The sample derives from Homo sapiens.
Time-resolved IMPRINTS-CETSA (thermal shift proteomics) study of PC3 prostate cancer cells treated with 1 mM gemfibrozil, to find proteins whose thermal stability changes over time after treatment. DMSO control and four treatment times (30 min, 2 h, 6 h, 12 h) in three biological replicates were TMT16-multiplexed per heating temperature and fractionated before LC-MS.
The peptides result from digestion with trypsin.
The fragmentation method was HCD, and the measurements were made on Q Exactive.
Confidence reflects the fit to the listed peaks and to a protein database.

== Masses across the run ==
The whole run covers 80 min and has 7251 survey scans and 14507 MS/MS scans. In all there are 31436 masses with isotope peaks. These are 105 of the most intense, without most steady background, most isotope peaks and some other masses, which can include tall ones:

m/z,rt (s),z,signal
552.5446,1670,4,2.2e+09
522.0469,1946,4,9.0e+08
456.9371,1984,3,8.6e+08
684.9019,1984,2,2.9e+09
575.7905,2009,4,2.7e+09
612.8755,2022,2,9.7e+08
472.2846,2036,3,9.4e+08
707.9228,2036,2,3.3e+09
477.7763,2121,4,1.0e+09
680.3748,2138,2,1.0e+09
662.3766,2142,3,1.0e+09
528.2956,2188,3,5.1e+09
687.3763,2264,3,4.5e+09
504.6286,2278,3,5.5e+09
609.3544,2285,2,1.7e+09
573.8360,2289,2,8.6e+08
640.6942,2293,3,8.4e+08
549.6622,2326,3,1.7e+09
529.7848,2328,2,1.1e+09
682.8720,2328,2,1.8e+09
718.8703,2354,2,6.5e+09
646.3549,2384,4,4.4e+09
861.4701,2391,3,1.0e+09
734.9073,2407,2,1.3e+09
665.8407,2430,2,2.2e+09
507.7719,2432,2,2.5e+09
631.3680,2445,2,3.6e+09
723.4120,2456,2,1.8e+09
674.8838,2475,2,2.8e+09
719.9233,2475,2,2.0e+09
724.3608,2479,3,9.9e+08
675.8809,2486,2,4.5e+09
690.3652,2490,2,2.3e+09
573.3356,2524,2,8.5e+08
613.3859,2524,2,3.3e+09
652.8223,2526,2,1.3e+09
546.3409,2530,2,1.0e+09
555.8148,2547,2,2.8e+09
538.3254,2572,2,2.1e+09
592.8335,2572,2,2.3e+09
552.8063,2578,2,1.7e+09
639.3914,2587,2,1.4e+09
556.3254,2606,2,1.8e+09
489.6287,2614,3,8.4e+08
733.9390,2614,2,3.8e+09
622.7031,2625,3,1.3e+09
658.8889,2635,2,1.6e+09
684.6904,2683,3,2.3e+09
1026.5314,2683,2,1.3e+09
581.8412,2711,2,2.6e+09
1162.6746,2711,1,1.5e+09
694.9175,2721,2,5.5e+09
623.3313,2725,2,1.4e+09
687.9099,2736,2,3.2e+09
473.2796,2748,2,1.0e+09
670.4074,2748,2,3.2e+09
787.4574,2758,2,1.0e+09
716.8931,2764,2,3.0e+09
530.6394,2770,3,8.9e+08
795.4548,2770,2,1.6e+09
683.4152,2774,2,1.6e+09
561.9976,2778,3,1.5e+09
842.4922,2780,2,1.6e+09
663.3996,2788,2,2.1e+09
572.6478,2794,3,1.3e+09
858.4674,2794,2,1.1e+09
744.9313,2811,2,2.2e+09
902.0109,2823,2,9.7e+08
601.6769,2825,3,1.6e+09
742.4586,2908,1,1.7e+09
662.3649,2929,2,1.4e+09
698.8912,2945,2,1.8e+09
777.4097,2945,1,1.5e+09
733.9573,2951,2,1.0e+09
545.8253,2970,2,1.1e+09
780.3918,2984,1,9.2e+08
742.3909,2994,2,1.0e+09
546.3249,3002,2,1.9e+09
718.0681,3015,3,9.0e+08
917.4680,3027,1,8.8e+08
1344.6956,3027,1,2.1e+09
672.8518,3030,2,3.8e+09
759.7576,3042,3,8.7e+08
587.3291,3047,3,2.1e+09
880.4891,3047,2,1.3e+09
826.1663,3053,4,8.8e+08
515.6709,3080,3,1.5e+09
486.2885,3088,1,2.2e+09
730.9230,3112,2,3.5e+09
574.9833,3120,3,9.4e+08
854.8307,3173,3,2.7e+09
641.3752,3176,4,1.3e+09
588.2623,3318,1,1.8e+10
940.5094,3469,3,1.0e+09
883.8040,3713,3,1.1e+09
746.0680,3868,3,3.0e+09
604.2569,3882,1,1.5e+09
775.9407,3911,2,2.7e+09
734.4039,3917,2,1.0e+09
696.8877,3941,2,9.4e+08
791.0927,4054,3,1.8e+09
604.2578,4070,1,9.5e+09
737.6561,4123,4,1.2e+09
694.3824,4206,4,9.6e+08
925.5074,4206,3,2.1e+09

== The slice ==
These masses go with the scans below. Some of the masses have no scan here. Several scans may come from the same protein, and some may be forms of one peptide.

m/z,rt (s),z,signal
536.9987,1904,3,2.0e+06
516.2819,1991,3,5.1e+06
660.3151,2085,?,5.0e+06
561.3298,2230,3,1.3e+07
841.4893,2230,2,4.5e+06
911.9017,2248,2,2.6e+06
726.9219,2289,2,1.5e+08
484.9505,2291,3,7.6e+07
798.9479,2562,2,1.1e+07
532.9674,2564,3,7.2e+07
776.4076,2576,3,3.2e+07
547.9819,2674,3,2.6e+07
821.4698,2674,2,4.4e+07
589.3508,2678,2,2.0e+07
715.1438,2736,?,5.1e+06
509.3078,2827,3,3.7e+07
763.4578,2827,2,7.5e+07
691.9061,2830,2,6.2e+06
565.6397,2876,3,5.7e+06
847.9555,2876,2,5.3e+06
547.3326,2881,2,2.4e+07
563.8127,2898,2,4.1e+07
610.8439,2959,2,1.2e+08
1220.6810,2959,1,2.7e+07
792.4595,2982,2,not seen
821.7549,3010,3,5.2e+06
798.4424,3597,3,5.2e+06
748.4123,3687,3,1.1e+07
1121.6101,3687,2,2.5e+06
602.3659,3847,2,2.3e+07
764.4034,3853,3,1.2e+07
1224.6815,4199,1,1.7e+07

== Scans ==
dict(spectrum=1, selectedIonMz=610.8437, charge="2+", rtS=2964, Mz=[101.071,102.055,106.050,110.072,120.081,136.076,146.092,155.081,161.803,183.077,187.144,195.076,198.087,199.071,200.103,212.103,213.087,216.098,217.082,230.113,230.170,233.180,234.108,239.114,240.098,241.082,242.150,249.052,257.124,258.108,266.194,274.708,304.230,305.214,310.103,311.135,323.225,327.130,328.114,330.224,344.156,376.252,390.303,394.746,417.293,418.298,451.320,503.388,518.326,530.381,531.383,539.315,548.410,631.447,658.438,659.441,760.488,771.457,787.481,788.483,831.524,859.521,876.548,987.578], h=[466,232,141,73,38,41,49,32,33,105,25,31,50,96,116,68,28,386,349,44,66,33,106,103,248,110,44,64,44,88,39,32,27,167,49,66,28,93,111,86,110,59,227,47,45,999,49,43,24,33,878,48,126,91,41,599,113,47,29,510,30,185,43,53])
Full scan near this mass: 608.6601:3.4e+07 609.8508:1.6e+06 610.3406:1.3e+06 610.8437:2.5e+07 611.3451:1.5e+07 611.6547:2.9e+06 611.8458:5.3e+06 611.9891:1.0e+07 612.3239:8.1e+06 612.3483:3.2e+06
Fragment matches:
ion	m/z
y1 +S	106.050
y2 +Q	234.108
b1 +(tmtpro)-L	418.298
b2 +L	531.383
b3 +Q	659.441
b4 +E	788.483
b5 +A	859.521
b6 +Q	987.578
y2-H2O	216.098
y2-NH3	217.082
y3-H2O	344.156
b4-NH3	771.457
a1	390.303
a2	503.388
a3	631.447
a4	760.488
a5	831.524
int AQ	200.103
int QE-CO	230.113
int QE-H2O	240.098
int LQ	242.150
int QQ	257.124
int QE	258.108
immonium Q	101.071
immonium E	102.055
whole tag	305.214
Putative peptide: (tmtpro)-LLQEAQQS
Conf.: 99%

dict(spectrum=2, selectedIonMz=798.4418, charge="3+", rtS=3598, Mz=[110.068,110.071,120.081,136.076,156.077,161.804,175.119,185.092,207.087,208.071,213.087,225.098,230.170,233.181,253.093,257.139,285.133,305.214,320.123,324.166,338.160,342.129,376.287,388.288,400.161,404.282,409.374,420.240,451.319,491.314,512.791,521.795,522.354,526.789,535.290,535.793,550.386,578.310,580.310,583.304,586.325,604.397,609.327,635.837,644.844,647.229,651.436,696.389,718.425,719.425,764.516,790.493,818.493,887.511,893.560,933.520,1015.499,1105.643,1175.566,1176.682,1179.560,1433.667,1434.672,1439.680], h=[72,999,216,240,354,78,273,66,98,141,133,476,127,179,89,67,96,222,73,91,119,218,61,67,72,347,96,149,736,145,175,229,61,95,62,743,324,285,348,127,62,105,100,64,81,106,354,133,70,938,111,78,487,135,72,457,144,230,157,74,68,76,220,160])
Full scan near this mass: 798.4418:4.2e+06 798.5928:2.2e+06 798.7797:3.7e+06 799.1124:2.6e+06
Fragment matches:
ion	m/z
y1 +K(tmtpro)	451.319
y2 +V	550.386
y3 +T	651.436
y4 +L	764.516
y5 +E	893.560
y7 +PD	1105.643
y8 +A	1176.682
b1 +(tmtpro)-V	404.282
b2 +S	491.314
b3 +L	604.397
b4 +D	719.425
b5 +V	818.493
b6 +N(deam)	933.520
b7^2+ +H	535.793
b8^2+ +F	609.327
b9^2+ +A	644.844
b7-H2O^2+	526.789
b9-H2O^2+	635.837
a1	376.287
a5	790.493
int PD-CO	185.092
int PD	213.087
int N(deam)H-CO	225.098
int N(deam)H	253.093
int HF-CO	257.139
int HF	285.133
int PDE	342.129
int N(deam)HF	400.161
immonium H	110.071
immonium F	120.081
whole tag	305.214
Putative peptide: (tmtpro)-VSLDVN(deam)HFAPDELTVK(tmtpro)
Conf.: 99%

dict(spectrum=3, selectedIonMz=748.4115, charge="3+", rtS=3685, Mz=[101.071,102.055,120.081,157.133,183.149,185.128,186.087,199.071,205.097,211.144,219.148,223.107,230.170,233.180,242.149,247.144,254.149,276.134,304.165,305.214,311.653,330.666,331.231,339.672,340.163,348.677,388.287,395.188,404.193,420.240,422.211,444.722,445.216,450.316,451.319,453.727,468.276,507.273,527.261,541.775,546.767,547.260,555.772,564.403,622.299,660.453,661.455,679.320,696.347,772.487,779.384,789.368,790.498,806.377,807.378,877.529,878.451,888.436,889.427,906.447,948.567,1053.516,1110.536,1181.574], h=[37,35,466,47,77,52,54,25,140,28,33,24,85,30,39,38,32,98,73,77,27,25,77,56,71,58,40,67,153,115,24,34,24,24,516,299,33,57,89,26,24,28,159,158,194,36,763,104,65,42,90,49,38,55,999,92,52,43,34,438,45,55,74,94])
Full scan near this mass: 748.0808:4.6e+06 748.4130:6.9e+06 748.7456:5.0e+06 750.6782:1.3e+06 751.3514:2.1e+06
Fragment matches:
ion	m/z
y1 +K(tmtpro)	451.319
y2 +L	564.403
y3 +P	661.455
y3^2+	331.231
y4 +E	790.498
y5 +S	877.529
y6 +A	948.567
b1 +(tmtpro)-D	420.240
b2 +S	507.273
b3 +D	622.299
b4 +G	679.320
b5 +Q	807.378
b6 +V	906.447
b7 +F	1053.516
b8 +G	1110.536
b9 +A	1181.574
y4-H2O	772.487
b5-H2O	789.368
b6-H2O	888.436
b6-NH3	889.427
a5	779.384
a6	878.451
int AL-CO	157.133
int PL-CO	183.149
int AL	185.128
int GQ	186.087
int FG	205.097
int PL	211.144
int VF-CO	219.148
int GAL	242.149
int VF	247.144
int FGA	276.134
int VFG	304.165
immonium Q	101.071
immonium E	102.055
immonium F	120.081
whole tag	305.214
Putative peptide: (tmtpro)-DSDGQVFGALASEPLK(tmtpro) with an M+1 precursor
Conf.: 99%

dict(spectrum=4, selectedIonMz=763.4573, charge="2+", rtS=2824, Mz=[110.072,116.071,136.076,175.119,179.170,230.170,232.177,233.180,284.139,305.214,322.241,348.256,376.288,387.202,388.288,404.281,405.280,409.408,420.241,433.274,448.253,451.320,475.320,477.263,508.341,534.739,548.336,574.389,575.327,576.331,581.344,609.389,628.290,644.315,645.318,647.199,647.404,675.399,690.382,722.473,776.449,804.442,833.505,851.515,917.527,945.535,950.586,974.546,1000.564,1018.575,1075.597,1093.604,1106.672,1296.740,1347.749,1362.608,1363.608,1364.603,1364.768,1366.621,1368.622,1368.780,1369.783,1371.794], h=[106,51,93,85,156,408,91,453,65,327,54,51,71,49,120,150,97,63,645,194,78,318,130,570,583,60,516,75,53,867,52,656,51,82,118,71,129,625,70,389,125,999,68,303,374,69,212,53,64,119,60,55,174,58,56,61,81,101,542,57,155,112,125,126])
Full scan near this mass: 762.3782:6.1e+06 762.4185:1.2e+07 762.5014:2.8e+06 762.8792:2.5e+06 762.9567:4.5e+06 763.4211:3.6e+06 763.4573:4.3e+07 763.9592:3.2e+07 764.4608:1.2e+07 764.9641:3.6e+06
Fragment matches:
ion	m/z
y1 +K(tmtpro)	451.320
y2 +G	508.341
y3 +T	609.389
y4 +I	722.473
y5 +E	851.515
y6 +V	950.586
y8 +GV	1106.672
b1 +(tmtpro)-D	420.241
b2 +G	477.263
b3 +V	576.331
b4 +V	675.399
b5 +E	804.442
b6 +I	917.527
b7 +T	1018.575
b8 +G	1075.597
y5-H2O	833.505
b7-H2O	1000.564
a3	548.336
a4	647.404
a5	776.449
whole tag	305.214
Putative peptide: (tmtpro)-DGVVEITGK(tmtpro)
Conf.: 99%

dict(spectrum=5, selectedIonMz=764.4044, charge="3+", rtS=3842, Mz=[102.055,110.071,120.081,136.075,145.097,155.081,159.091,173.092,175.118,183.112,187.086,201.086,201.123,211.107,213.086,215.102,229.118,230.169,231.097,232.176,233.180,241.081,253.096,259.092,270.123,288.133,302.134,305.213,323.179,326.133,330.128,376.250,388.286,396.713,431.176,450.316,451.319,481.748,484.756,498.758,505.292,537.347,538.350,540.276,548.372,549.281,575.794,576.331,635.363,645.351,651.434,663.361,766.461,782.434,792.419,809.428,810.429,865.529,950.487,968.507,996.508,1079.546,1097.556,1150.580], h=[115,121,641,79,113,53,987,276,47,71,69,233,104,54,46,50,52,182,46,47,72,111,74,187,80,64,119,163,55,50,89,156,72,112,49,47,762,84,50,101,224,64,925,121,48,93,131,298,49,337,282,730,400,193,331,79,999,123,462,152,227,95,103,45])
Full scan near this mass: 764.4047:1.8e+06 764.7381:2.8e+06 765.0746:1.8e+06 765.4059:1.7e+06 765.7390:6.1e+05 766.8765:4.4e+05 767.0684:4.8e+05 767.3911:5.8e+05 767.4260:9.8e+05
Fragment matches:
ion	m/z
y1 +K(tmtpro)	451.319
y2 +S	538.350
y3 +L	651.434
y4 +D	766.461
y5 +V	865.529
b1 +(tmtpro)-A	376.250
b2 +E	505.292
b3 +A	576.331
b4 +S	663.361
b5 +F	810.429
b6 +W	996.508
b7 +T	1097.556
b4-H2O	645.351
b5-H2O	792.419
b7-H2O	1079.546
b8-H2O	1150.580
a4	635.363
a5	782.434
a6	968.507
int TA-CO	145.097
int TA-H2O	155.081
int TA	173.092
int LS-H2O	183.112
int EA	201.086
int LS	201.123
int EV-H2O	211.107
int VD	215.102
int EV	229.118
int EE-CO	231.097
int EE-H2O	241.081
int EE	259.092
int WT-H2O	270.123
int WT	288.133
int TAE	302.134
int AEE	330.128
int TAEE	431.176
immonium E	102.055
immonium F	120.081
immonium W	159.091
whole tag	305.213
Putative peptide: (tmtpro)-AEASFWTAEEVDLSK(tmtpro)
Conf.: 99%

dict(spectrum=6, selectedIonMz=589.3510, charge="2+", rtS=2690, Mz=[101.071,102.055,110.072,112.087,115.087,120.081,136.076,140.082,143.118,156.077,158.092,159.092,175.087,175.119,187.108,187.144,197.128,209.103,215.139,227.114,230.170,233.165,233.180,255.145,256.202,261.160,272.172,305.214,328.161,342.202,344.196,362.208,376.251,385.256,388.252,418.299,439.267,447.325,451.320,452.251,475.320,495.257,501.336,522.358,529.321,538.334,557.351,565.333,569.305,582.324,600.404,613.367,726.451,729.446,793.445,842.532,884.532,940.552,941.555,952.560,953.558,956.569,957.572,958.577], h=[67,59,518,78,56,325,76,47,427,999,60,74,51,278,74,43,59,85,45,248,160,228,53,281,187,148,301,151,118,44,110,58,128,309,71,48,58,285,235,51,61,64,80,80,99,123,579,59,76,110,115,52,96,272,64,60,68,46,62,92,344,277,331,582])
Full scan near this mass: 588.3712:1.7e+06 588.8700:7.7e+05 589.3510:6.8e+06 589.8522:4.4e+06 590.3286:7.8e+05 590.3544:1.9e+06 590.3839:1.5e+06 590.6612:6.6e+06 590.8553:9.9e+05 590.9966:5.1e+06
Fragment matches:
ion	m/z
y1 +R	175.119
y2 +P	272.172
y3 +I	385.256
y5 +VE	613.367
y6 +I	726.451
b1 +(tmtpro)-M(ox)	452.251
b2 +I	565.333
b4 +VE	793.445
y1-NH3	158.092
y2-NH3	255.145
b2-CH4SO	501.336
b3-CH4SO	600.404
b4-CH4SO	729.446
b5-CH4SO	842.532
precursor-CH4SO^2+	557.351
immonium E	102.055
immonium R-NH3	112.087
whole tag	305.214
Putative peptide: (tmtpro)-M(ox)IVEIPR
Conf.: 75%

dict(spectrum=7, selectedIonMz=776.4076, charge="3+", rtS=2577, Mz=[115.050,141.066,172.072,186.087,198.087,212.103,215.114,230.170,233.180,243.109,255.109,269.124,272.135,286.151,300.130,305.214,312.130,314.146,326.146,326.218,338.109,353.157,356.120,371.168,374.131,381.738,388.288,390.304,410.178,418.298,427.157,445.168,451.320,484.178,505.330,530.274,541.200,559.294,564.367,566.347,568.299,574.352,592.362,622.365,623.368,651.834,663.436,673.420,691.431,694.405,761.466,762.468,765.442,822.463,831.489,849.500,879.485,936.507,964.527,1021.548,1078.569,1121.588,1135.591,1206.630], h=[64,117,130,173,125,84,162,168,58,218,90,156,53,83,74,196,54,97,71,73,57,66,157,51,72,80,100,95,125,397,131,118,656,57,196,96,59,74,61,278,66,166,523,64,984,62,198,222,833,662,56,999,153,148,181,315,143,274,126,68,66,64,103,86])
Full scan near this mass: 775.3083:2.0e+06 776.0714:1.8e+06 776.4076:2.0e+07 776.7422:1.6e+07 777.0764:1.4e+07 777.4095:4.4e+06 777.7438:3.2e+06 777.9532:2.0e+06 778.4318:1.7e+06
Fragment matches:
ion	m/z
y1 +K(tmtpro)	451.320
y2 +D	566.347
y3 +G	623.368
y4 +A	694.405
y5 +A	765.442
y6 +G	822.463
y7 +G	879.485
y8 +G	936.507
y11 +GGA	1121.588
b1 +(tmtpro)-L	418.298
b2 +S	505.330
b3 +S	592.362
b4 +V	691.431
b5 +A	762.468
b6 +S	849.500
b7 +N(deam)	964.527
b8 +G	1021.548
b9 +G	1078.569
b10 +G	1135.591
b11 +A	1206.630
b3-H2O	574.352
b4-H2O	673.420
b6-H2O	831.489
a1	390.304
a3	564.367
a4	663.436
int GG	115.050
int GGG	172.072
int GGA	186.087
int GGGA	243.109
whole tag	305.214
Putative peptide: (tmtpro)-LSSVASN(deam)GGGAGGAGGGAAGDK(tmtpro)
Conf.: 99%

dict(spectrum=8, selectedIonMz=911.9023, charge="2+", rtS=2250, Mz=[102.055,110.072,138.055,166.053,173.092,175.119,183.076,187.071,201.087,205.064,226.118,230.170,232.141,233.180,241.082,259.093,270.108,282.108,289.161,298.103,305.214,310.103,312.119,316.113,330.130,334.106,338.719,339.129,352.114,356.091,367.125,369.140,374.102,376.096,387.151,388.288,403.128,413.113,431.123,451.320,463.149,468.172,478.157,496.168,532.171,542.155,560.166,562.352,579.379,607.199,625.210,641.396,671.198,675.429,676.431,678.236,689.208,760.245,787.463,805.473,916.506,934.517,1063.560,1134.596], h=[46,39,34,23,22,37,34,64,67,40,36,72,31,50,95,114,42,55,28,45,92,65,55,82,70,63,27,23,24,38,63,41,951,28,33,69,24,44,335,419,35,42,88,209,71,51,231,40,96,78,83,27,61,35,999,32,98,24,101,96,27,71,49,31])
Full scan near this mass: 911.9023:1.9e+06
Fragment matches: no ion series assigned
Putative peptide: unidentified

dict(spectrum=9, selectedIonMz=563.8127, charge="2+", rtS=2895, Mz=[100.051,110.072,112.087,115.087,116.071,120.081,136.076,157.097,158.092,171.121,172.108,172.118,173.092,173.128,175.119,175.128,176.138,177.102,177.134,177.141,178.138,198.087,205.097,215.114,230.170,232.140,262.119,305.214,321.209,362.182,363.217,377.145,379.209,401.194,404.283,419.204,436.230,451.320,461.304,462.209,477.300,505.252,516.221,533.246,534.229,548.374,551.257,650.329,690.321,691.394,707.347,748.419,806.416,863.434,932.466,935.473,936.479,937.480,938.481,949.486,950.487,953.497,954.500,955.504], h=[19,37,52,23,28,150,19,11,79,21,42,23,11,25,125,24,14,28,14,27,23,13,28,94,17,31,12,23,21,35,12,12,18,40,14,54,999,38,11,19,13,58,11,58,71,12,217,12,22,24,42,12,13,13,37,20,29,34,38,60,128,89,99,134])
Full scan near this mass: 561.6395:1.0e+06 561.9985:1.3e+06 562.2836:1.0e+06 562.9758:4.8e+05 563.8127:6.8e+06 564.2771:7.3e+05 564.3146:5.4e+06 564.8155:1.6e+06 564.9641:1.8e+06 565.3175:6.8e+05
Fragment matches:
ion	m/z
y1 +R	175.119
y3 +GF	379.209
y4 +G	436.230
y5 +D	551.257
b4	691.394
b5 +G	748.419
y1-NH3	158.092
y3-NH3	362.182
y4-NH3	419.204
y5-H2O	533.246
y5-NH3	534.229
a3	548.374
int GF-CO	177.102
int GF	205.097
int GGF	262.119
int DGGF	377.145
immonium R-NH3	112.087
immonium F	120.081
whole tag	305.214
Putative peptide: (tmtpro)-GTLDGGFR
Conf.: 55%

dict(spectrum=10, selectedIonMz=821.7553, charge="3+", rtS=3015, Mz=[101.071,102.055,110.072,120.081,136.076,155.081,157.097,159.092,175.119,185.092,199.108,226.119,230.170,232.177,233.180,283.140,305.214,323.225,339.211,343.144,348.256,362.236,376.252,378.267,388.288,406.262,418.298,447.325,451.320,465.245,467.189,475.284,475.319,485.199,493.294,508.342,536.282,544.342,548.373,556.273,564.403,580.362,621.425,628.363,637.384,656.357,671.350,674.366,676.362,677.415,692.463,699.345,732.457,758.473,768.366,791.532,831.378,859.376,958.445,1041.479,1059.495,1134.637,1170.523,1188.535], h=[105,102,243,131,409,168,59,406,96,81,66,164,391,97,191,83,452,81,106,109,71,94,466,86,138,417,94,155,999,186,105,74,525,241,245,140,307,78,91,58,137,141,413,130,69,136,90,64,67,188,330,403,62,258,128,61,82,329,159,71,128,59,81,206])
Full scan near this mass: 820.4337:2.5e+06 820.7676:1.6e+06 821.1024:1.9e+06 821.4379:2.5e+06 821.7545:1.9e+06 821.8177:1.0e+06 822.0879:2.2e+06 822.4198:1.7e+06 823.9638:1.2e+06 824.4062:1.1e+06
Fragment matches:
ion	m/z
y1 +K(tmtpro)	451.320
y2 +I	564.403
y3 +G	621.425
y4 +A	692.463
y5 +V	791.532
b1 +(tmtpro)-C(cam)	465.245
b2 +A	536.282
b3 +Y	699.345
b4 +C(cam)	859.376
b5 +V	958.445
b6 +T	1059.495
b7 +E	1188.535
b6-H2O	1041.479
b7-H2O	1170.523
a3	671.350
a4	831.378
int PGA	226.119
int PGAG	283.140
int PGAGSD	485.199
immonium E	102.055
immonium Y	136.076
whole tag	305.214
Putative peptide: (tmtpro)-C(cam)AYC(cam)VTEPGAGSDVAGIK(tmtpro)
Conf.: 99%

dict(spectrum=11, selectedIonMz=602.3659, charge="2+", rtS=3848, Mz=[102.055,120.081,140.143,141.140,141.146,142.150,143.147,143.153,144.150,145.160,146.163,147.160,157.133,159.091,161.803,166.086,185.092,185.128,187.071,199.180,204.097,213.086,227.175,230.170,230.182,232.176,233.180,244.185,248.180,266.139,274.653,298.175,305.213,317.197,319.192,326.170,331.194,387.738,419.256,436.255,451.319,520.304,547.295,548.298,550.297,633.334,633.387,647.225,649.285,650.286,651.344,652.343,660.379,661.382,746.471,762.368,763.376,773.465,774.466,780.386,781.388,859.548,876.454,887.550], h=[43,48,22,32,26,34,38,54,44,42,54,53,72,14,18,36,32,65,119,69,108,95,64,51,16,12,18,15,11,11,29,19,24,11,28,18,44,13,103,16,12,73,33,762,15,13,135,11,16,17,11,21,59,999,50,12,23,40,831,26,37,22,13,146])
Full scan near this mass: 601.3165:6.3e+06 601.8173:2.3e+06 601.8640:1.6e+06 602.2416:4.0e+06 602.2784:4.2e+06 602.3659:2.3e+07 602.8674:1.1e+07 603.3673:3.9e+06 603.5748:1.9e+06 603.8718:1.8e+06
Fragment matches:
ion	m/z
y2 +AN	204.097
b1 +(tmtpro)-N	419.256
b2 +E	548.298
b3 +I	661.382
b4 +I	774.466
b5 +I	887.550
y2-NH3	187.071
a2	520.304
a3	633.387
a4	746.471
int LA-CO	157.133
int LA	185.128
int II-CO	199.180
int II	227.175
immonium E	102.055
whole tag	305.213
Putative peptide: (tmtpro)-NEIIILAN
Conf.: 98%

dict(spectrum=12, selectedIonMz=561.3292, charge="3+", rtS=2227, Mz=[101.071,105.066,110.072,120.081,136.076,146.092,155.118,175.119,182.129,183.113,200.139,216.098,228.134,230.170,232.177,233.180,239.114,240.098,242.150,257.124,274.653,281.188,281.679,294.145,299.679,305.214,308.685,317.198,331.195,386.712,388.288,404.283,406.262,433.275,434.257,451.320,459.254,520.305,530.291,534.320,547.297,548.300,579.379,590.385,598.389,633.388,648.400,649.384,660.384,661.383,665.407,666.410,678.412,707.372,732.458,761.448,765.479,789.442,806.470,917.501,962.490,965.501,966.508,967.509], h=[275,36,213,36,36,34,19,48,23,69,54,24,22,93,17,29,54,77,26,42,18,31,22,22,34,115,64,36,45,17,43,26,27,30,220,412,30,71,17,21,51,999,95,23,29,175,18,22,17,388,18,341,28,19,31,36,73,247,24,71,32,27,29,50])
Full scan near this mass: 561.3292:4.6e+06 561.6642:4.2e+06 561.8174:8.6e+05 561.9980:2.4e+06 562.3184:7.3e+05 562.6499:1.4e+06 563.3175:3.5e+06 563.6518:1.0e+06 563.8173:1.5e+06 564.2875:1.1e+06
Fragment matches:
ion	m/z
y1 +K(tmtpro)	451.320
y2 +Q	579.379
y3 +S	666.410
y4 +V	765.479
b1 +(tmtpro)-E	434.257
b2 +N	548.300
b3 +I	661.383
b4 +Q	789.442
b5 +Q	917.501
y2-NH3^2+	281.679
y3-H2O	648.400
y3-NH3	649.384
b2-H2O	530.291
a1	406.262
a2	520.305
a3	633.388
a4	761.448
int NI-CO	200.139
int SQ	216.098
int NI	228.134
int IQ	242.150
int QQ	257.124
immonium Q	101.071
whole tag	305.214
Putative peptide: (tmtpro)-ENIQQVSQK(tmtpro)
Conf.: 99%

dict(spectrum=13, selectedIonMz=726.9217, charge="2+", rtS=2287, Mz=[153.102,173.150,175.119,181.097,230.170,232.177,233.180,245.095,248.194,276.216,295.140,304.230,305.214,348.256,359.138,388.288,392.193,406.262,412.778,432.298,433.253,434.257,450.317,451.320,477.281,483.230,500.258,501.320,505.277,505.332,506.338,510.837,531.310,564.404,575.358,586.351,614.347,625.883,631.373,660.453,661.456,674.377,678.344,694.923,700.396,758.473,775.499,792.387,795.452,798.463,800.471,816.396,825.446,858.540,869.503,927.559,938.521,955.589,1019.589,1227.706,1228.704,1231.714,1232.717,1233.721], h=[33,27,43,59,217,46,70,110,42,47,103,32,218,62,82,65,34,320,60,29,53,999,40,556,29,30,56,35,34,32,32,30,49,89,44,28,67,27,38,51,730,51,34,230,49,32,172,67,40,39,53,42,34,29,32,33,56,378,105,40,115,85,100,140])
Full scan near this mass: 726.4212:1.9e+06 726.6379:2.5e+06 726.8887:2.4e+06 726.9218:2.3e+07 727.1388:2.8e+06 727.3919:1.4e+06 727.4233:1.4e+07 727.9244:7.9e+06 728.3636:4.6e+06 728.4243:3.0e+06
Fragment matches:
ion	m/z
y1 +K(tmtpro)	451.320
y2 +I	564.404
y3 +P	661.456
y4 +N	775.499
y6 +PM(ox)	1019.589
b1 +(tmtpro)-E	434.257
b2 +P	531.310
b3 +M(ox)	678.344
b4 +N	792.387
y4-NH3	758.473
y5-CH4SO	858.540
y6-CH4SO	955.589
b3-CH4SO	614.347
b5-CH4SO	825.446
b6-CH4SO	938.521
a1	406.262
precursor-CH4SO^2+	694.923
int PM(ox)	245.095
int PM(ox)N	359.138
whole tag	305.214
Putative peptide: (tmtpro)-EPM(ox)NPIK(tmtpro)
Conf.: 99%

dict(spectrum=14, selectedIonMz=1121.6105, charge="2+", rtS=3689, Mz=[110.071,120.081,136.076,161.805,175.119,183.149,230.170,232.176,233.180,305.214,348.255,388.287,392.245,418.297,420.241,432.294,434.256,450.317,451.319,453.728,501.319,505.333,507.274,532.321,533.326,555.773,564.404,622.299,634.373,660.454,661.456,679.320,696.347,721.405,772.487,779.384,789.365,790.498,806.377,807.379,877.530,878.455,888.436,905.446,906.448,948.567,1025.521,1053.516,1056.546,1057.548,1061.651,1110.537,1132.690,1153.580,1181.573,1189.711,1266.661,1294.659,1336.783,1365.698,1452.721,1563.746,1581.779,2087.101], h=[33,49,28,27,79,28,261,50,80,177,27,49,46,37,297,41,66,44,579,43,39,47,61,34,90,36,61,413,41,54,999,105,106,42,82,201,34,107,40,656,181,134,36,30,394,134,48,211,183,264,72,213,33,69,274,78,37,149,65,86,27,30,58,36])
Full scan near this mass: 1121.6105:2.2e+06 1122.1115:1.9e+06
Fragment matches:
ion	m/z
y1 +K(tmtpro)	451.319
y2 +L	564.404
y3 +P	661.456
y4 +E	790.498
y5 +S	877.530
y6 +A	948.567
y7 +L	1061.651
y8 +A	1132.690
y9 +G	1189.711
y10 +F	1336.783
b1 +(tmtpro)-D	420.241
b2 +S	507.274
b3 +D	622.299
b4 +G	679.320
b5 +Q	807.379
b6 +V	906.448
b7 +F	1053.516
b8 +G	1110.537
b9 +A	1181.573
b10 +L	1294.659
b11 +A	1365.698
b12 +S	1452.721
b13 +E	1581.779
y4-H2O	772.487
b5-H2O	789.365
b6-H2O	888.436
b13-H2O	1563.746
a1	392.245
a5	779.384
a6	878.455
a7	1025.521
a9	1153.580
a10	1266.661
immonium F	120.081
whole tag	305.214
Putative peptide: (tmtpro)-DSDGQVFGALASEPLK(tmtpro)
Conf.: 99%

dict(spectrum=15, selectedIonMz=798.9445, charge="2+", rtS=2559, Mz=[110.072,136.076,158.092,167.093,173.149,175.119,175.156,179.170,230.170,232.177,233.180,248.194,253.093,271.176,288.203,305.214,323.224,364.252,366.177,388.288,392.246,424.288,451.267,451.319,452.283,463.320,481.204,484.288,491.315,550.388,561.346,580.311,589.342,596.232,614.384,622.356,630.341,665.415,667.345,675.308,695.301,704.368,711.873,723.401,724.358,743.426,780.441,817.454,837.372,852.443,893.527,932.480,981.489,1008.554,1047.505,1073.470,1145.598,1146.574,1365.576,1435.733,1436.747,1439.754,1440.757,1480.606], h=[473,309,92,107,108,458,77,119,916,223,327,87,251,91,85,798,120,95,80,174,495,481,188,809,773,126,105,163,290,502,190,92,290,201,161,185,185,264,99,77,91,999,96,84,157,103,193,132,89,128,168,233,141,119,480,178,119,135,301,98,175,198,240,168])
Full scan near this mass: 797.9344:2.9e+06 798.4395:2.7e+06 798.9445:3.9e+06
Fragment matches:
ion	m/z
y1 +K(tmtpro)	451.319
y2 +V	550.388
y3 +D	665.415
y4 +D	780.441
y5 +I	893.527
y6 +D	1008.554
b1 +(tmtpro)-F	452.283
b2 +H	589.342
b3 +D	704.368
b4 +I	817.454
b5 +D	932.480
b6 +D	1047.505
b7 +V	1146.574
a1	424.288
a2	561.346
int HD	253.093
int HDI	366.177
int HDID	481.204
immonium H	110.072
whole tag	305.214
Putative peptide: (tmtpro)-FHDIDDVK(tmtpro)
Conf.: 99%
Probable co-eluting peptide: (tmtpro)-SVMTEEYK(tmtpro) (2+, m/z 797.94): b2 491.315, y2 614.384, b3 622.356, b4 723.401, y3 743.426, b5 852.443, b6 981.489

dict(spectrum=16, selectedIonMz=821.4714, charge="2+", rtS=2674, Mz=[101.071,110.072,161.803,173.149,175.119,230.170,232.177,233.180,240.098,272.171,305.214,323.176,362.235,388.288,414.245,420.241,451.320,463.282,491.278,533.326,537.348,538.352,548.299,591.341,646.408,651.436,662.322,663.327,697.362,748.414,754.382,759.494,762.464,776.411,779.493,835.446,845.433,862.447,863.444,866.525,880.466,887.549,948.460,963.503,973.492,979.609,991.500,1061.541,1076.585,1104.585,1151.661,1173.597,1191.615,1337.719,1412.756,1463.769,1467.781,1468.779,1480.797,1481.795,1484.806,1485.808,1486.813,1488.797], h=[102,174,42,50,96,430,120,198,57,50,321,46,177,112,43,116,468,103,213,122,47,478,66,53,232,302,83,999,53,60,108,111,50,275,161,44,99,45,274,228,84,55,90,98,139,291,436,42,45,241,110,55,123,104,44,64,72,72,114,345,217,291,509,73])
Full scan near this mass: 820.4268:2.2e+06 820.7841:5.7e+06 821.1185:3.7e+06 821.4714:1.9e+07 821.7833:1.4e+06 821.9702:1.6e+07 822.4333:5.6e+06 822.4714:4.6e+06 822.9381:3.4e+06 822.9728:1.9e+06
Fragment matches:
ion	m/z
y1 +K(tmtpro)	451.320
y2 +S	538.352
y3 +L	651.436
y4 +Q	779.493
y5 +S	866.525
y6 +L	979.609
y8 +GD	1151.661
b1 +(tmtpro)-G	362.235
b2 +E	491.278
b3 +G	548.299
b4 +D	663.327
b5 +L	776.411
b6 +S	863.444
b7 +Q	991.500
b8 +L	1104.585
b9 +S	1191.615
y4-NH3	762.464
b6-H2O	845.433
b7-H2O	973.492
b9-H2O	1173.597
a2	463.282
a5	748.414
a6	835.446
a7	963.503
a8	1076.585
immonium Q	101.071
whole tag	305.214
Putative peptide: (tmtpro)-GEGDLSQLSK(tmtpro)
Conf.: 99%
Probable co-eluting peptide: (tmtpro)-DILLQQQQQLGHGGPEAAPR (3+, m/z 820.78): y1 175.119, y2 272.171, y4 414.245, b2 533.326, b3 646.408, y7 697.362, y8 754.382, b4 759.494, b5 887.549, y10 948.460, y11 1061.541

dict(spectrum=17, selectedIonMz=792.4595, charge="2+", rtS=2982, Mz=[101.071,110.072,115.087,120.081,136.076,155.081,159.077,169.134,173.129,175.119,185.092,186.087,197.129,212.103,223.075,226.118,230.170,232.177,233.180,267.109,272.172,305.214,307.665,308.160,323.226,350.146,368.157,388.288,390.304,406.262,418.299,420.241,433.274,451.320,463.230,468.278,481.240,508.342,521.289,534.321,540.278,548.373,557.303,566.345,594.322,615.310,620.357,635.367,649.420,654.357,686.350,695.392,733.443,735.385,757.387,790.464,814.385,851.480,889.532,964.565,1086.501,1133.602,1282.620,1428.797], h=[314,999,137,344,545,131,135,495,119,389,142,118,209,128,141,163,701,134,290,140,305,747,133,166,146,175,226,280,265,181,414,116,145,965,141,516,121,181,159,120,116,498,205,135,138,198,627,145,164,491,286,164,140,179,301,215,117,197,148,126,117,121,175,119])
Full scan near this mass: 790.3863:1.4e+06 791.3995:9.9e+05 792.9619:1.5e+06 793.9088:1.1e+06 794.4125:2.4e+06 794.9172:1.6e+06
Fragment matches:
ion	m/z
y1 +K(tmtpro)	451.320
y2 +D	566.345
y3 +E	695.392
y5 +GV	851.480
y6 +I	964.565
b1 +(tmtpro)-L	418.299
b3 +SD	620.357
b4 +I	733.443
b5 +G	790.464
b6 +V	889.532
b8 +ED	1133.602
a1	390.304
whole tag	305.214
Putative peptide: (tmtpro)-LSDIGVEDK(tmtpro)
Conf.: 99%

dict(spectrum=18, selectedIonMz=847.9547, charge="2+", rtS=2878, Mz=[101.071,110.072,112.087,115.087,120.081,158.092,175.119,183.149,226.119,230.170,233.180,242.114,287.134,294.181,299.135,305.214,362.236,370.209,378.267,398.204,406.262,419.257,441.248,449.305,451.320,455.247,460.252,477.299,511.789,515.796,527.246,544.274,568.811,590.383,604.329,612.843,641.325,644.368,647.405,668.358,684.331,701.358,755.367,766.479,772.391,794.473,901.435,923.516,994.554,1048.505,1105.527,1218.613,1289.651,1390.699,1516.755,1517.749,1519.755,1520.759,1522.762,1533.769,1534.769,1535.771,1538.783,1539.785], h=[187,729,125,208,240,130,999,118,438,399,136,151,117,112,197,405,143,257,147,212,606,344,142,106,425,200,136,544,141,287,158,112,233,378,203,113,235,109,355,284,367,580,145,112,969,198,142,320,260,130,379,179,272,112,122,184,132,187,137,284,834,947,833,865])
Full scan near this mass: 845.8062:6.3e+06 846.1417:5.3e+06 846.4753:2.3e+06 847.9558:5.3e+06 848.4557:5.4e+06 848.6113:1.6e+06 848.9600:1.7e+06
Fragment matches:
ion	m/z
y1 +R	175.119
y4 +GVE	460.252
y7 +PGS	701.358
y8 +A	772.391
y9 +E	901.435
y10 +F	1048.505
y11 +G	1105.527
y12 +L	1218.613
y13 +A	1289.651
b1 +(tmtpro)-T	406.262
b2 +A	477.299
b3 +L	590.383
b4 +G	647.405
b5 +F	794.473
b6 +E	923.516
b7 +A	994.554
y1-NH3	158.092
y2-NH3	287.134
y7-NH3	684.331
y8-NH3	755.367
a1	378.267
a2	449.305
a5	766.479
int APG	226.119
int PGS	242.114
int PGSG	299.135
int PGSGV	398.204
int PGSGVE	527.246
immonium R-NH3	112.087
immonium F	120.081
whole tag	305.214
Putative peptide: (tmtpro)-TALGFEAPGSGVER
Conf.: 99%

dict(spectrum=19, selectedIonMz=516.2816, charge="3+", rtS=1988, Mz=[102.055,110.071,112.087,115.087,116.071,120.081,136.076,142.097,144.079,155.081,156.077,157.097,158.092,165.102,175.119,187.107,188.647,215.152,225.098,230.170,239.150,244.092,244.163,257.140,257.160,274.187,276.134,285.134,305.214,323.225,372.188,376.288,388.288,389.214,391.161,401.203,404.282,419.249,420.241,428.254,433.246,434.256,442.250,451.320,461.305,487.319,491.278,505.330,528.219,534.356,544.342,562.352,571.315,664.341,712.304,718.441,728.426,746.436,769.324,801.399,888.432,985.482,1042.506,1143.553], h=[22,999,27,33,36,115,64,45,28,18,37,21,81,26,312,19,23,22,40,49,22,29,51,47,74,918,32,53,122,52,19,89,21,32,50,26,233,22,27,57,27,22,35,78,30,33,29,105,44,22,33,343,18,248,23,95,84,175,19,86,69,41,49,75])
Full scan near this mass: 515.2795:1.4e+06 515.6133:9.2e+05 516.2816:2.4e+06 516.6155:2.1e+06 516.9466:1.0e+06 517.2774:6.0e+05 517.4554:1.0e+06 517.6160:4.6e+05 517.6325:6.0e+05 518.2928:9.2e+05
Fragment matches:
ion	m/z
y1 +R	175.119
y2 +V	274.187
y3 +D	389.214
y5 +FQ	664.341
y6 +H	801.399
y6^2+	401.203
y7 +S	888.432
y8 +P	985.482
y9 +G	1042.506
y10 +T	1143.553
b1 +(tmtpro)-V	404.282
b2 +T	505.330
b3 +G	562.352
b5 +PS	746.436
b6^2+ +H	442.250
y1-NH3	158.092
y2-NH3	257.160
y3-NH3	372.188
b2-H2O	487.319
b3-H2O	544.342
b5-H2O	728.426
b6-H2O^2+	433.246
a1	376.288
a3	534.356
a5	718.441
int GP	155.081
int SH	225.098
int QD	244.092
int HF-CO	257.140
int FQ	276.134
int HF	285.134
int FQD	391.161
int HFQD	528.219
int PSHFQD	712.304
immonium H	110.071
immonium R-NH3	112.087
immonium F	120.081
whole tag	305.214
Putative peptide: (tmtpro)-VTGPSHFQDVR
Conf.: 99%

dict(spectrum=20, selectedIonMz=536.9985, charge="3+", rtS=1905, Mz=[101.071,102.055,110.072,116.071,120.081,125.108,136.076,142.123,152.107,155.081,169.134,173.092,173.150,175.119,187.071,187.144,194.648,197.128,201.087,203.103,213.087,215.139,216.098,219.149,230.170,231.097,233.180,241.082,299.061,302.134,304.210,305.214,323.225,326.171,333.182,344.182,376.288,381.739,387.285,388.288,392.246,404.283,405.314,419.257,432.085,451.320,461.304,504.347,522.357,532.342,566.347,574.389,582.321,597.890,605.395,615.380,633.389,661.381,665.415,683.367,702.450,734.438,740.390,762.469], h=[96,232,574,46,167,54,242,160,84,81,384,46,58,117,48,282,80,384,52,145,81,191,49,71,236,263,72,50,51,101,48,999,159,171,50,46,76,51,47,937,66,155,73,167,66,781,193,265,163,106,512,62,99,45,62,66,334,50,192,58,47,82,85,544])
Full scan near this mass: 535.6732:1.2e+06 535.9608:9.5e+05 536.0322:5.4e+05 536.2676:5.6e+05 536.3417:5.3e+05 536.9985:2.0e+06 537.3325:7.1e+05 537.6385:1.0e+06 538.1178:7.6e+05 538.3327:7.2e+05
Fragment matches:
ion	m/z
y1 +K(tmtpro)	451.320
y2 +D	566.347
y3 +V	665.415
y4 +P	762.469
y4^2+	381.739
y5^2+ +K(tmtpro)	597.890
b2 +LT	215.139
b3 +E	344.182
b2-H2O	197.128
b3-H2O	326.171
a2	187.144
int TEA	302.134
int EAK(tmtpro)-H2O	615.380
int EAK(tmtpro)	633.389
int TEAK(tmtpro)	734.438
immonium E	102.055
whole tag	305.214
Putative peptide: LTEAK(tmtpro)PVDK(tmtpro)
Conf.: 99%

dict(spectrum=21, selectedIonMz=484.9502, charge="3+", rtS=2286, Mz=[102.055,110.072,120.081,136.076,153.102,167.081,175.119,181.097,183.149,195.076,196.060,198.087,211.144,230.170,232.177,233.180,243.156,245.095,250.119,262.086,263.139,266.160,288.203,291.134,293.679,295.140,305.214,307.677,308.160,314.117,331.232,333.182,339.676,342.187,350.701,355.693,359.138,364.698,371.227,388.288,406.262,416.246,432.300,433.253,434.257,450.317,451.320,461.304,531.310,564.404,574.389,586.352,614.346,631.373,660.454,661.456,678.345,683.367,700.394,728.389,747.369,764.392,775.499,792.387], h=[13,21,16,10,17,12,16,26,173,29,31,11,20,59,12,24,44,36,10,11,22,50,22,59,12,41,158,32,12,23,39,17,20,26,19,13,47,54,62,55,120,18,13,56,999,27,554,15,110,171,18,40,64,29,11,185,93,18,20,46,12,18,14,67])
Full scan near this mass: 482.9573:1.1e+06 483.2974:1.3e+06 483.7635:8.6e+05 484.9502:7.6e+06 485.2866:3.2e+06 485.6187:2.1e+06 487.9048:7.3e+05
The same neutral mass as scan 13, in a different charge state and at about the same time. Recurring here: scan 13's b1, b2, b3, b4, y1, y2, y3 and y4.
Fragment matches:
ion	m/z
y1 +K(tmtpro)	451.320
y2 +I	564.404
y3 +P	661.456
y3^2+	331.232
y4 +N	775.499
b1 +(tmtpro)-E	434.257
b2 +P	531.310
b3 +M(ox)	678.345
b4 +N	792.387
b3-CH4SO	614.346
b4-CH4SO	728.389
a1	406.262
a4	764.392
int PI-CO	183.149
int PI	211.144
int PM(ox)	245.095
int M(ox)N	262.086
int PM(ox)N	359.138
immonium E	102.055
whole tag	305.214
Putative peptide: (tmtpro)-EPM(ox)NPIK(tmtpro)
Conf.: 99%

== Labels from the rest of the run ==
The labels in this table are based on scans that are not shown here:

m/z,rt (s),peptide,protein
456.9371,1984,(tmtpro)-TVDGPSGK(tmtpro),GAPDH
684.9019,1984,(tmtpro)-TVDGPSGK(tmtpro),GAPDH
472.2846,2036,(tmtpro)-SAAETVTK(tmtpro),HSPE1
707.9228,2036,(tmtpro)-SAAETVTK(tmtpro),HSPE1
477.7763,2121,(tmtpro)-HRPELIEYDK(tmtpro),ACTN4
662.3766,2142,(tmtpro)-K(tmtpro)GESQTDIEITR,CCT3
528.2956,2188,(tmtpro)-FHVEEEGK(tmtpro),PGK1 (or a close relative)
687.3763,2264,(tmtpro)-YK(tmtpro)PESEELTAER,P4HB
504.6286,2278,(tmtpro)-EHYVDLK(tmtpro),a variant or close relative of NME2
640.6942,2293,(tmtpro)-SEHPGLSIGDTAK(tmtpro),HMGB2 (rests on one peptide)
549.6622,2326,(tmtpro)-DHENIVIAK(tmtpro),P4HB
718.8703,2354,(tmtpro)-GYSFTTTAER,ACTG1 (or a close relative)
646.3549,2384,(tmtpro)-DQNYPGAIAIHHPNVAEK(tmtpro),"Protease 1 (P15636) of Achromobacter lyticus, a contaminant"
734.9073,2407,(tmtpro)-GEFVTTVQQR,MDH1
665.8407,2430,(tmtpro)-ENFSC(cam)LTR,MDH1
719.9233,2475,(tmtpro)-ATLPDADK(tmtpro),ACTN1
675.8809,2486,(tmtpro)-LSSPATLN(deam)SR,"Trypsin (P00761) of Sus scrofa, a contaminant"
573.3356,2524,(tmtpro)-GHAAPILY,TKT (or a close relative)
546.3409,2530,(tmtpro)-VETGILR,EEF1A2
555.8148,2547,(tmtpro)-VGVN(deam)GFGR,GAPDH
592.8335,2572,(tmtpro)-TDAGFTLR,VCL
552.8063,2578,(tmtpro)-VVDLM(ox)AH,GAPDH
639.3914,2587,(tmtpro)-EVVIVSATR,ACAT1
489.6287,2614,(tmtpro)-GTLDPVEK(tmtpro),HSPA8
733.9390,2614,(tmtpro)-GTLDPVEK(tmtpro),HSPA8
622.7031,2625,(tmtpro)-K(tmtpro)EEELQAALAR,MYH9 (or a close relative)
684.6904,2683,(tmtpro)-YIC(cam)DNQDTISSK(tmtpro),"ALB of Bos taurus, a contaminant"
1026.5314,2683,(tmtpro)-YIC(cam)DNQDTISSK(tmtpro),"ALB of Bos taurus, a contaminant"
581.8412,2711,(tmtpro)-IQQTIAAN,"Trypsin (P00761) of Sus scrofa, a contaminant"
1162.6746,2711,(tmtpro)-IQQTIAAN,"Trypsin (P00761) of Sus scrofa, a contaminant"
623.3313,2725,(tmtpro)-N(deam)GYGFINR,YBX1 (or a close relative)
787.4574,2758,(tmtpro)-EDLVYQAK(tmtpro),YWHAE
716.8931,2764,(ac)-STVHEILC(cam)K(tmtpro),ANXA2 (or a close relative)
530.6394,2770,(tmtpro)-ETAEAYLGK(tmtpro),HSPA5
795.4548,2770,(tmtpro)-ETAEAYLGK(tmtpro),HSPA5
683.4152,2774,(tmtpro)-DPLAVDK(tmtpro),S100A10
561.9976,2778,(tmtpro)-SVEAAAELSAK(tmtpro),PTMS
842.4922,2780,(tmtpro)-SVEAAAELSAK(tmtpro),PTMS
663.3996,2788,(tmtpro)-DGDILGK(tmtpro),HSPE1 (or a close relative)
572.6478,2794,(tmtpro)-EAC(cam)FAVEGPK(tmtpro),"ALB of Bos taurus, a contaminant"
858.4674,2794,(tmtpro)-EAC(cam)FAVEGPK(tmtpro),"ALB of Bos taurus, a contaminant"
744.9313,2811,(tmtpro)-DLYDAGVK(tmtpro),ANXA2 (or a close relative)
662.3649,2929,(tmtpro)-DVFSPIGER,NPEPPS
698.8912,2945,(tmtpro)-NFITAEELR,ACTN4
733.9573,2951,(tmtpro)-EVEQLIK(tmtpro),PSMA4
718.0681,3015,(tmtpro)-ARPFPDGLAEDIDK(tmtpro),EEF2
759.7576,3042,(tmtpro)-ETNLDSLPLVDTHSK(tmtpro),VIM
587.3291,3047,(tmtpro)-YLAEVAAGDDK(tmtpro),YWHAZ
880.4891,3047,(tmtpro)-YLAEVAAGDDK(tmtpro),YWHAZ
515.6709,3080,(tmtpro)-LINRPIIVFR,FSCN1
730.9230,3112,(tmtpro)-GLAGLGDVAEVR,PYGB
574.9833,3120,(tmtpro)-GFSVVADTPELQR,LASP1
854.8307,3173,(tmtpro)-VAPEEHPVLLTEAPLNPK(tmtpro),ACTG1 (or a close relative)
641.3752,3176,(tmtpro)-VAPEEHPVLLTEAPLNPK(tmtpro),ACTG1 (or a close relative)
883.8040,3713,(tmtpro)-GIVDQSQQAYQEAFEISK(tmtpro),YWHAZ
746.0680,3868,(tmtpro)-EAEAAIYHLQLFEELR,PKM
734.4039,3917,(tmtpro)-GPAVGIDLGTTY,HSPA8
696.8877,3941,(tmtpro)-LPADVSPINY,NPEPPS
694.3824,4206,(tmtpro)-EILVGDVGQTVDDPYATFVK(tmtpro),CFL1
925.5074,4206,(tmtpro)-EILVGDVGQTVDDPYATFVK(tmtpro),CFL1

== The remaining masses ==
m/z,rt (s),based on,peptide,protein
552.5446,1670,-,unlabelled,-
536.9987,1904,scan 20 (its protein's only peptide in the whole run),LTEAK(tmtpro)PVDK(tmtpro),MRPL12 (rests on one peptide)
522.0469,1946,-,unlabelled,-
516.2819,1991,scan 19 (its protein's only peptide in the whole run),(tmtpro)-VTGPSHFQDVR,NDOR1 (rests on one peptide)
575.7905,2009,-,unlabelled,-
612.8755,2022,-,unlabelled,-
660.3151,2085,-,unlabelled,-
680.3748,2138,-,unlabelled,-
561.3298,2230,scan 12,(tmtpro)-ENIQQVSQK(tmtpro),OXR1
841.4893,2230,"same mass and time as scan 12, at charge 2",(tmtpro)-ENIQQVSQK(tmtpro),OXR1
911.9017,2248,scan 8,unlabelled,-
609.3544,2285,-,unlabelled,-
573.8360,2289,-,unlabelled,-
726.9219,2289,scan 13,(tmtpro)-EPM(ox)NPIK(tmtpro),PPA2
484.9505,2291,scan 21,(tmtpro)-EPM(ox)NPIK(tmtpro),PPA2
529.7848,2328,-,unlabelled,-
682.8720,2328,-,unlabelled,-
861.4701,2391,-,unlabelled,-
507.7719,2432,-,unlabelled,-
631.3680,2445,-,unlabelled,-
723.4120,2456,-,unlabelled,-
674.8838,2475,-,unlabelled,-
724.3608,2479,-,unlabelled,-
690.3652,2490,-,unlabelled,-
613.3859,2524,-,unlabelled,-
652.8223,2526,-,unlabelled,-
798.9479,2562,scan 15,(tmtpro)-FHDIDDVK(tmtpro),PPA2
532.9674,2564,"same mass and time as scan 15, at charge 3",(tmtpro)-FHDIDDVK(tmtpro),PPA2
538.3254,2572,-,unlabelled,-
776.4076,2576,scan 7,(tmtpro)-LSSVASN(deam)GGGAGGAGGGAAGDK(tmtpro),ZNF503
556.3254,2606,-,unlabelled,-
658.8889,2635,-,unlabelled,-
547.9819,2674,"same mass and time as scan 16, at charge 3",(tmtpro)-GEGDLSQLSK(tmtpro),CWC15
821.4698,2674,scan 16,(tmtpro)-GEGDLSQLSK(tmtpro),CWC15
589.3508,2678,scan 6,(tmtpro)-M(ox)IVEIPR (uncertain),"PPA2, if the peptide is right"
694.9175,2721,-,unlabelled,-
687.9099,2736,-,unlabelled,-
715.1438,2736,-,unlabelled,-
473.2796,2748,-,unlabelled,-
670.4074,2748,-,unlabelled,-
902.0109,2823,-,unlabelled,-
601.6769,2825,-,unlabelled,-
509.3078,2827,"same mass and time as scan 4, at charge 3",(tmtpro)-DGVVEITGK(tmtpro),HSPB1
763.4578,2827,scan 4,(tmtpro)-DGVVEITGK(tmtpro),HSPB1
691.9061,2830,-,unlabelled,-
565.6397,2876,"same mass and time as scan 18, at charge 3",(tmtpro)-TALGFEAPGSGVER,DCPS
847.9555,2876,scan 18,(tmtpro)-TALGFEAPGSGVER,DCPS
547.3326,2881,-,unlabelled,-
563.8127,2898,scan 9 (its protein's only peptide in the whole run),(tmtpro)-GTLDGGFR (uncertain),"CSPG4, if the peptide is right (rests on one peptide)"
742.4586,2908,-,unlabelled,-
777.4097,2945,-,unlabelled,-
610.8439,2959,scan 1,(tmtpro)-LLQEAQQS,DCPS
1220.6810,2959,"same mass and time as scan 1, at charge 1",(tmtpro)-LLQEAQQS,DCPS
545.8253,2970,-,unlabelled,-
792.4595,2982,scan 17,(tmtpro)-LSDIGVEDK(tmtpro),ZNF503
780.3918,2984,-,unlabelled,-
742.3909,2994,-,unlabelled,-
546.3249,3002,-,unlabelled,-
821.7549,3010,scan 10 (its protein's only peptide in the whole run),(tmtpro)-C(cam)AYC(cam)VTEPGAGSDVAGIK(tmtpro),ACADM (rests on one peptide)
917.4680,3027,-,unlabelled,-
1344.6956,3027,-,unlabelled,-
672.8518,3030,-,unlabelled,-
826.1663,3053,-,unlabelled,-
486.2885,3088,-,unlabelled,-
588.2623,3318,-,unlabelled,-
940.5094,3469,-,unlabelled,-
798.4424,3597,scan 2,(tmtpro)-VSLDVN(deam)HFAPDELTVK(tmtpro),HSPB1
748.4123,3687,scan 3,(tmtpro)-DSDGQVFGALASEPLK(tmtpro) with an M+1 precursor,OXR1
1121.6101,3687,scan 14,(tmtpro)-DSDGQVFGALASEPLK(tmtpro),OXR1
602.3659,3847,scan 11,(tmtpro)-NEIIILAN,TWF1
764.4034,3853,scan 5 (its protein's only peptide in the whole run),(tmtpro)-AEASFWTAEEVDLSK(tmtpro),RRM2 (rests on one peptide)
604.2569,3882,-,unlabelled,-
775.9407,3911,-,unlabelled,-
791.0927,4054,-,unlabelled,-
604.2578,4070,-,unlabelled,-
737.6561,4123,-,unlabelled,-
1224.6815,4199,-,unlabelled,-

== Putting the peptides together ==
- Scans 1 and 18: 2 peptides of m7GpppX diphosphatase (DCPS, Q96C86). These scans cover residues 281-294 and 330-337 of its 337 residues.
- Scans 2 and 4: 2 peptides of Heat shock protein beta-1 (HSPB1, P04792). These scans cover residues 97-112 and 115-123 of its 205 residues.
- Scans 3, 12 and 14: 2 peptides of Oxidation resistance protein 1 (OXR1, Q8N573). These scans cover residues 520-528 and 769-784 of its 874 residues.
- Scans 7 and 17: 2 peptides of Zinc finger protein 503 (ZNF503, Q96F45). These scans cover residues 134-155 and 164-172 of its 646 residues.
- Scans 13, 15 and 21: 2 peptides of Inorganic pyrophosphatase 2, mitochondrial (PPA2, Q9H2U2). These scans cover residues 112-118 and 217-224 of its 334 residues. Scan 6 may belong here too.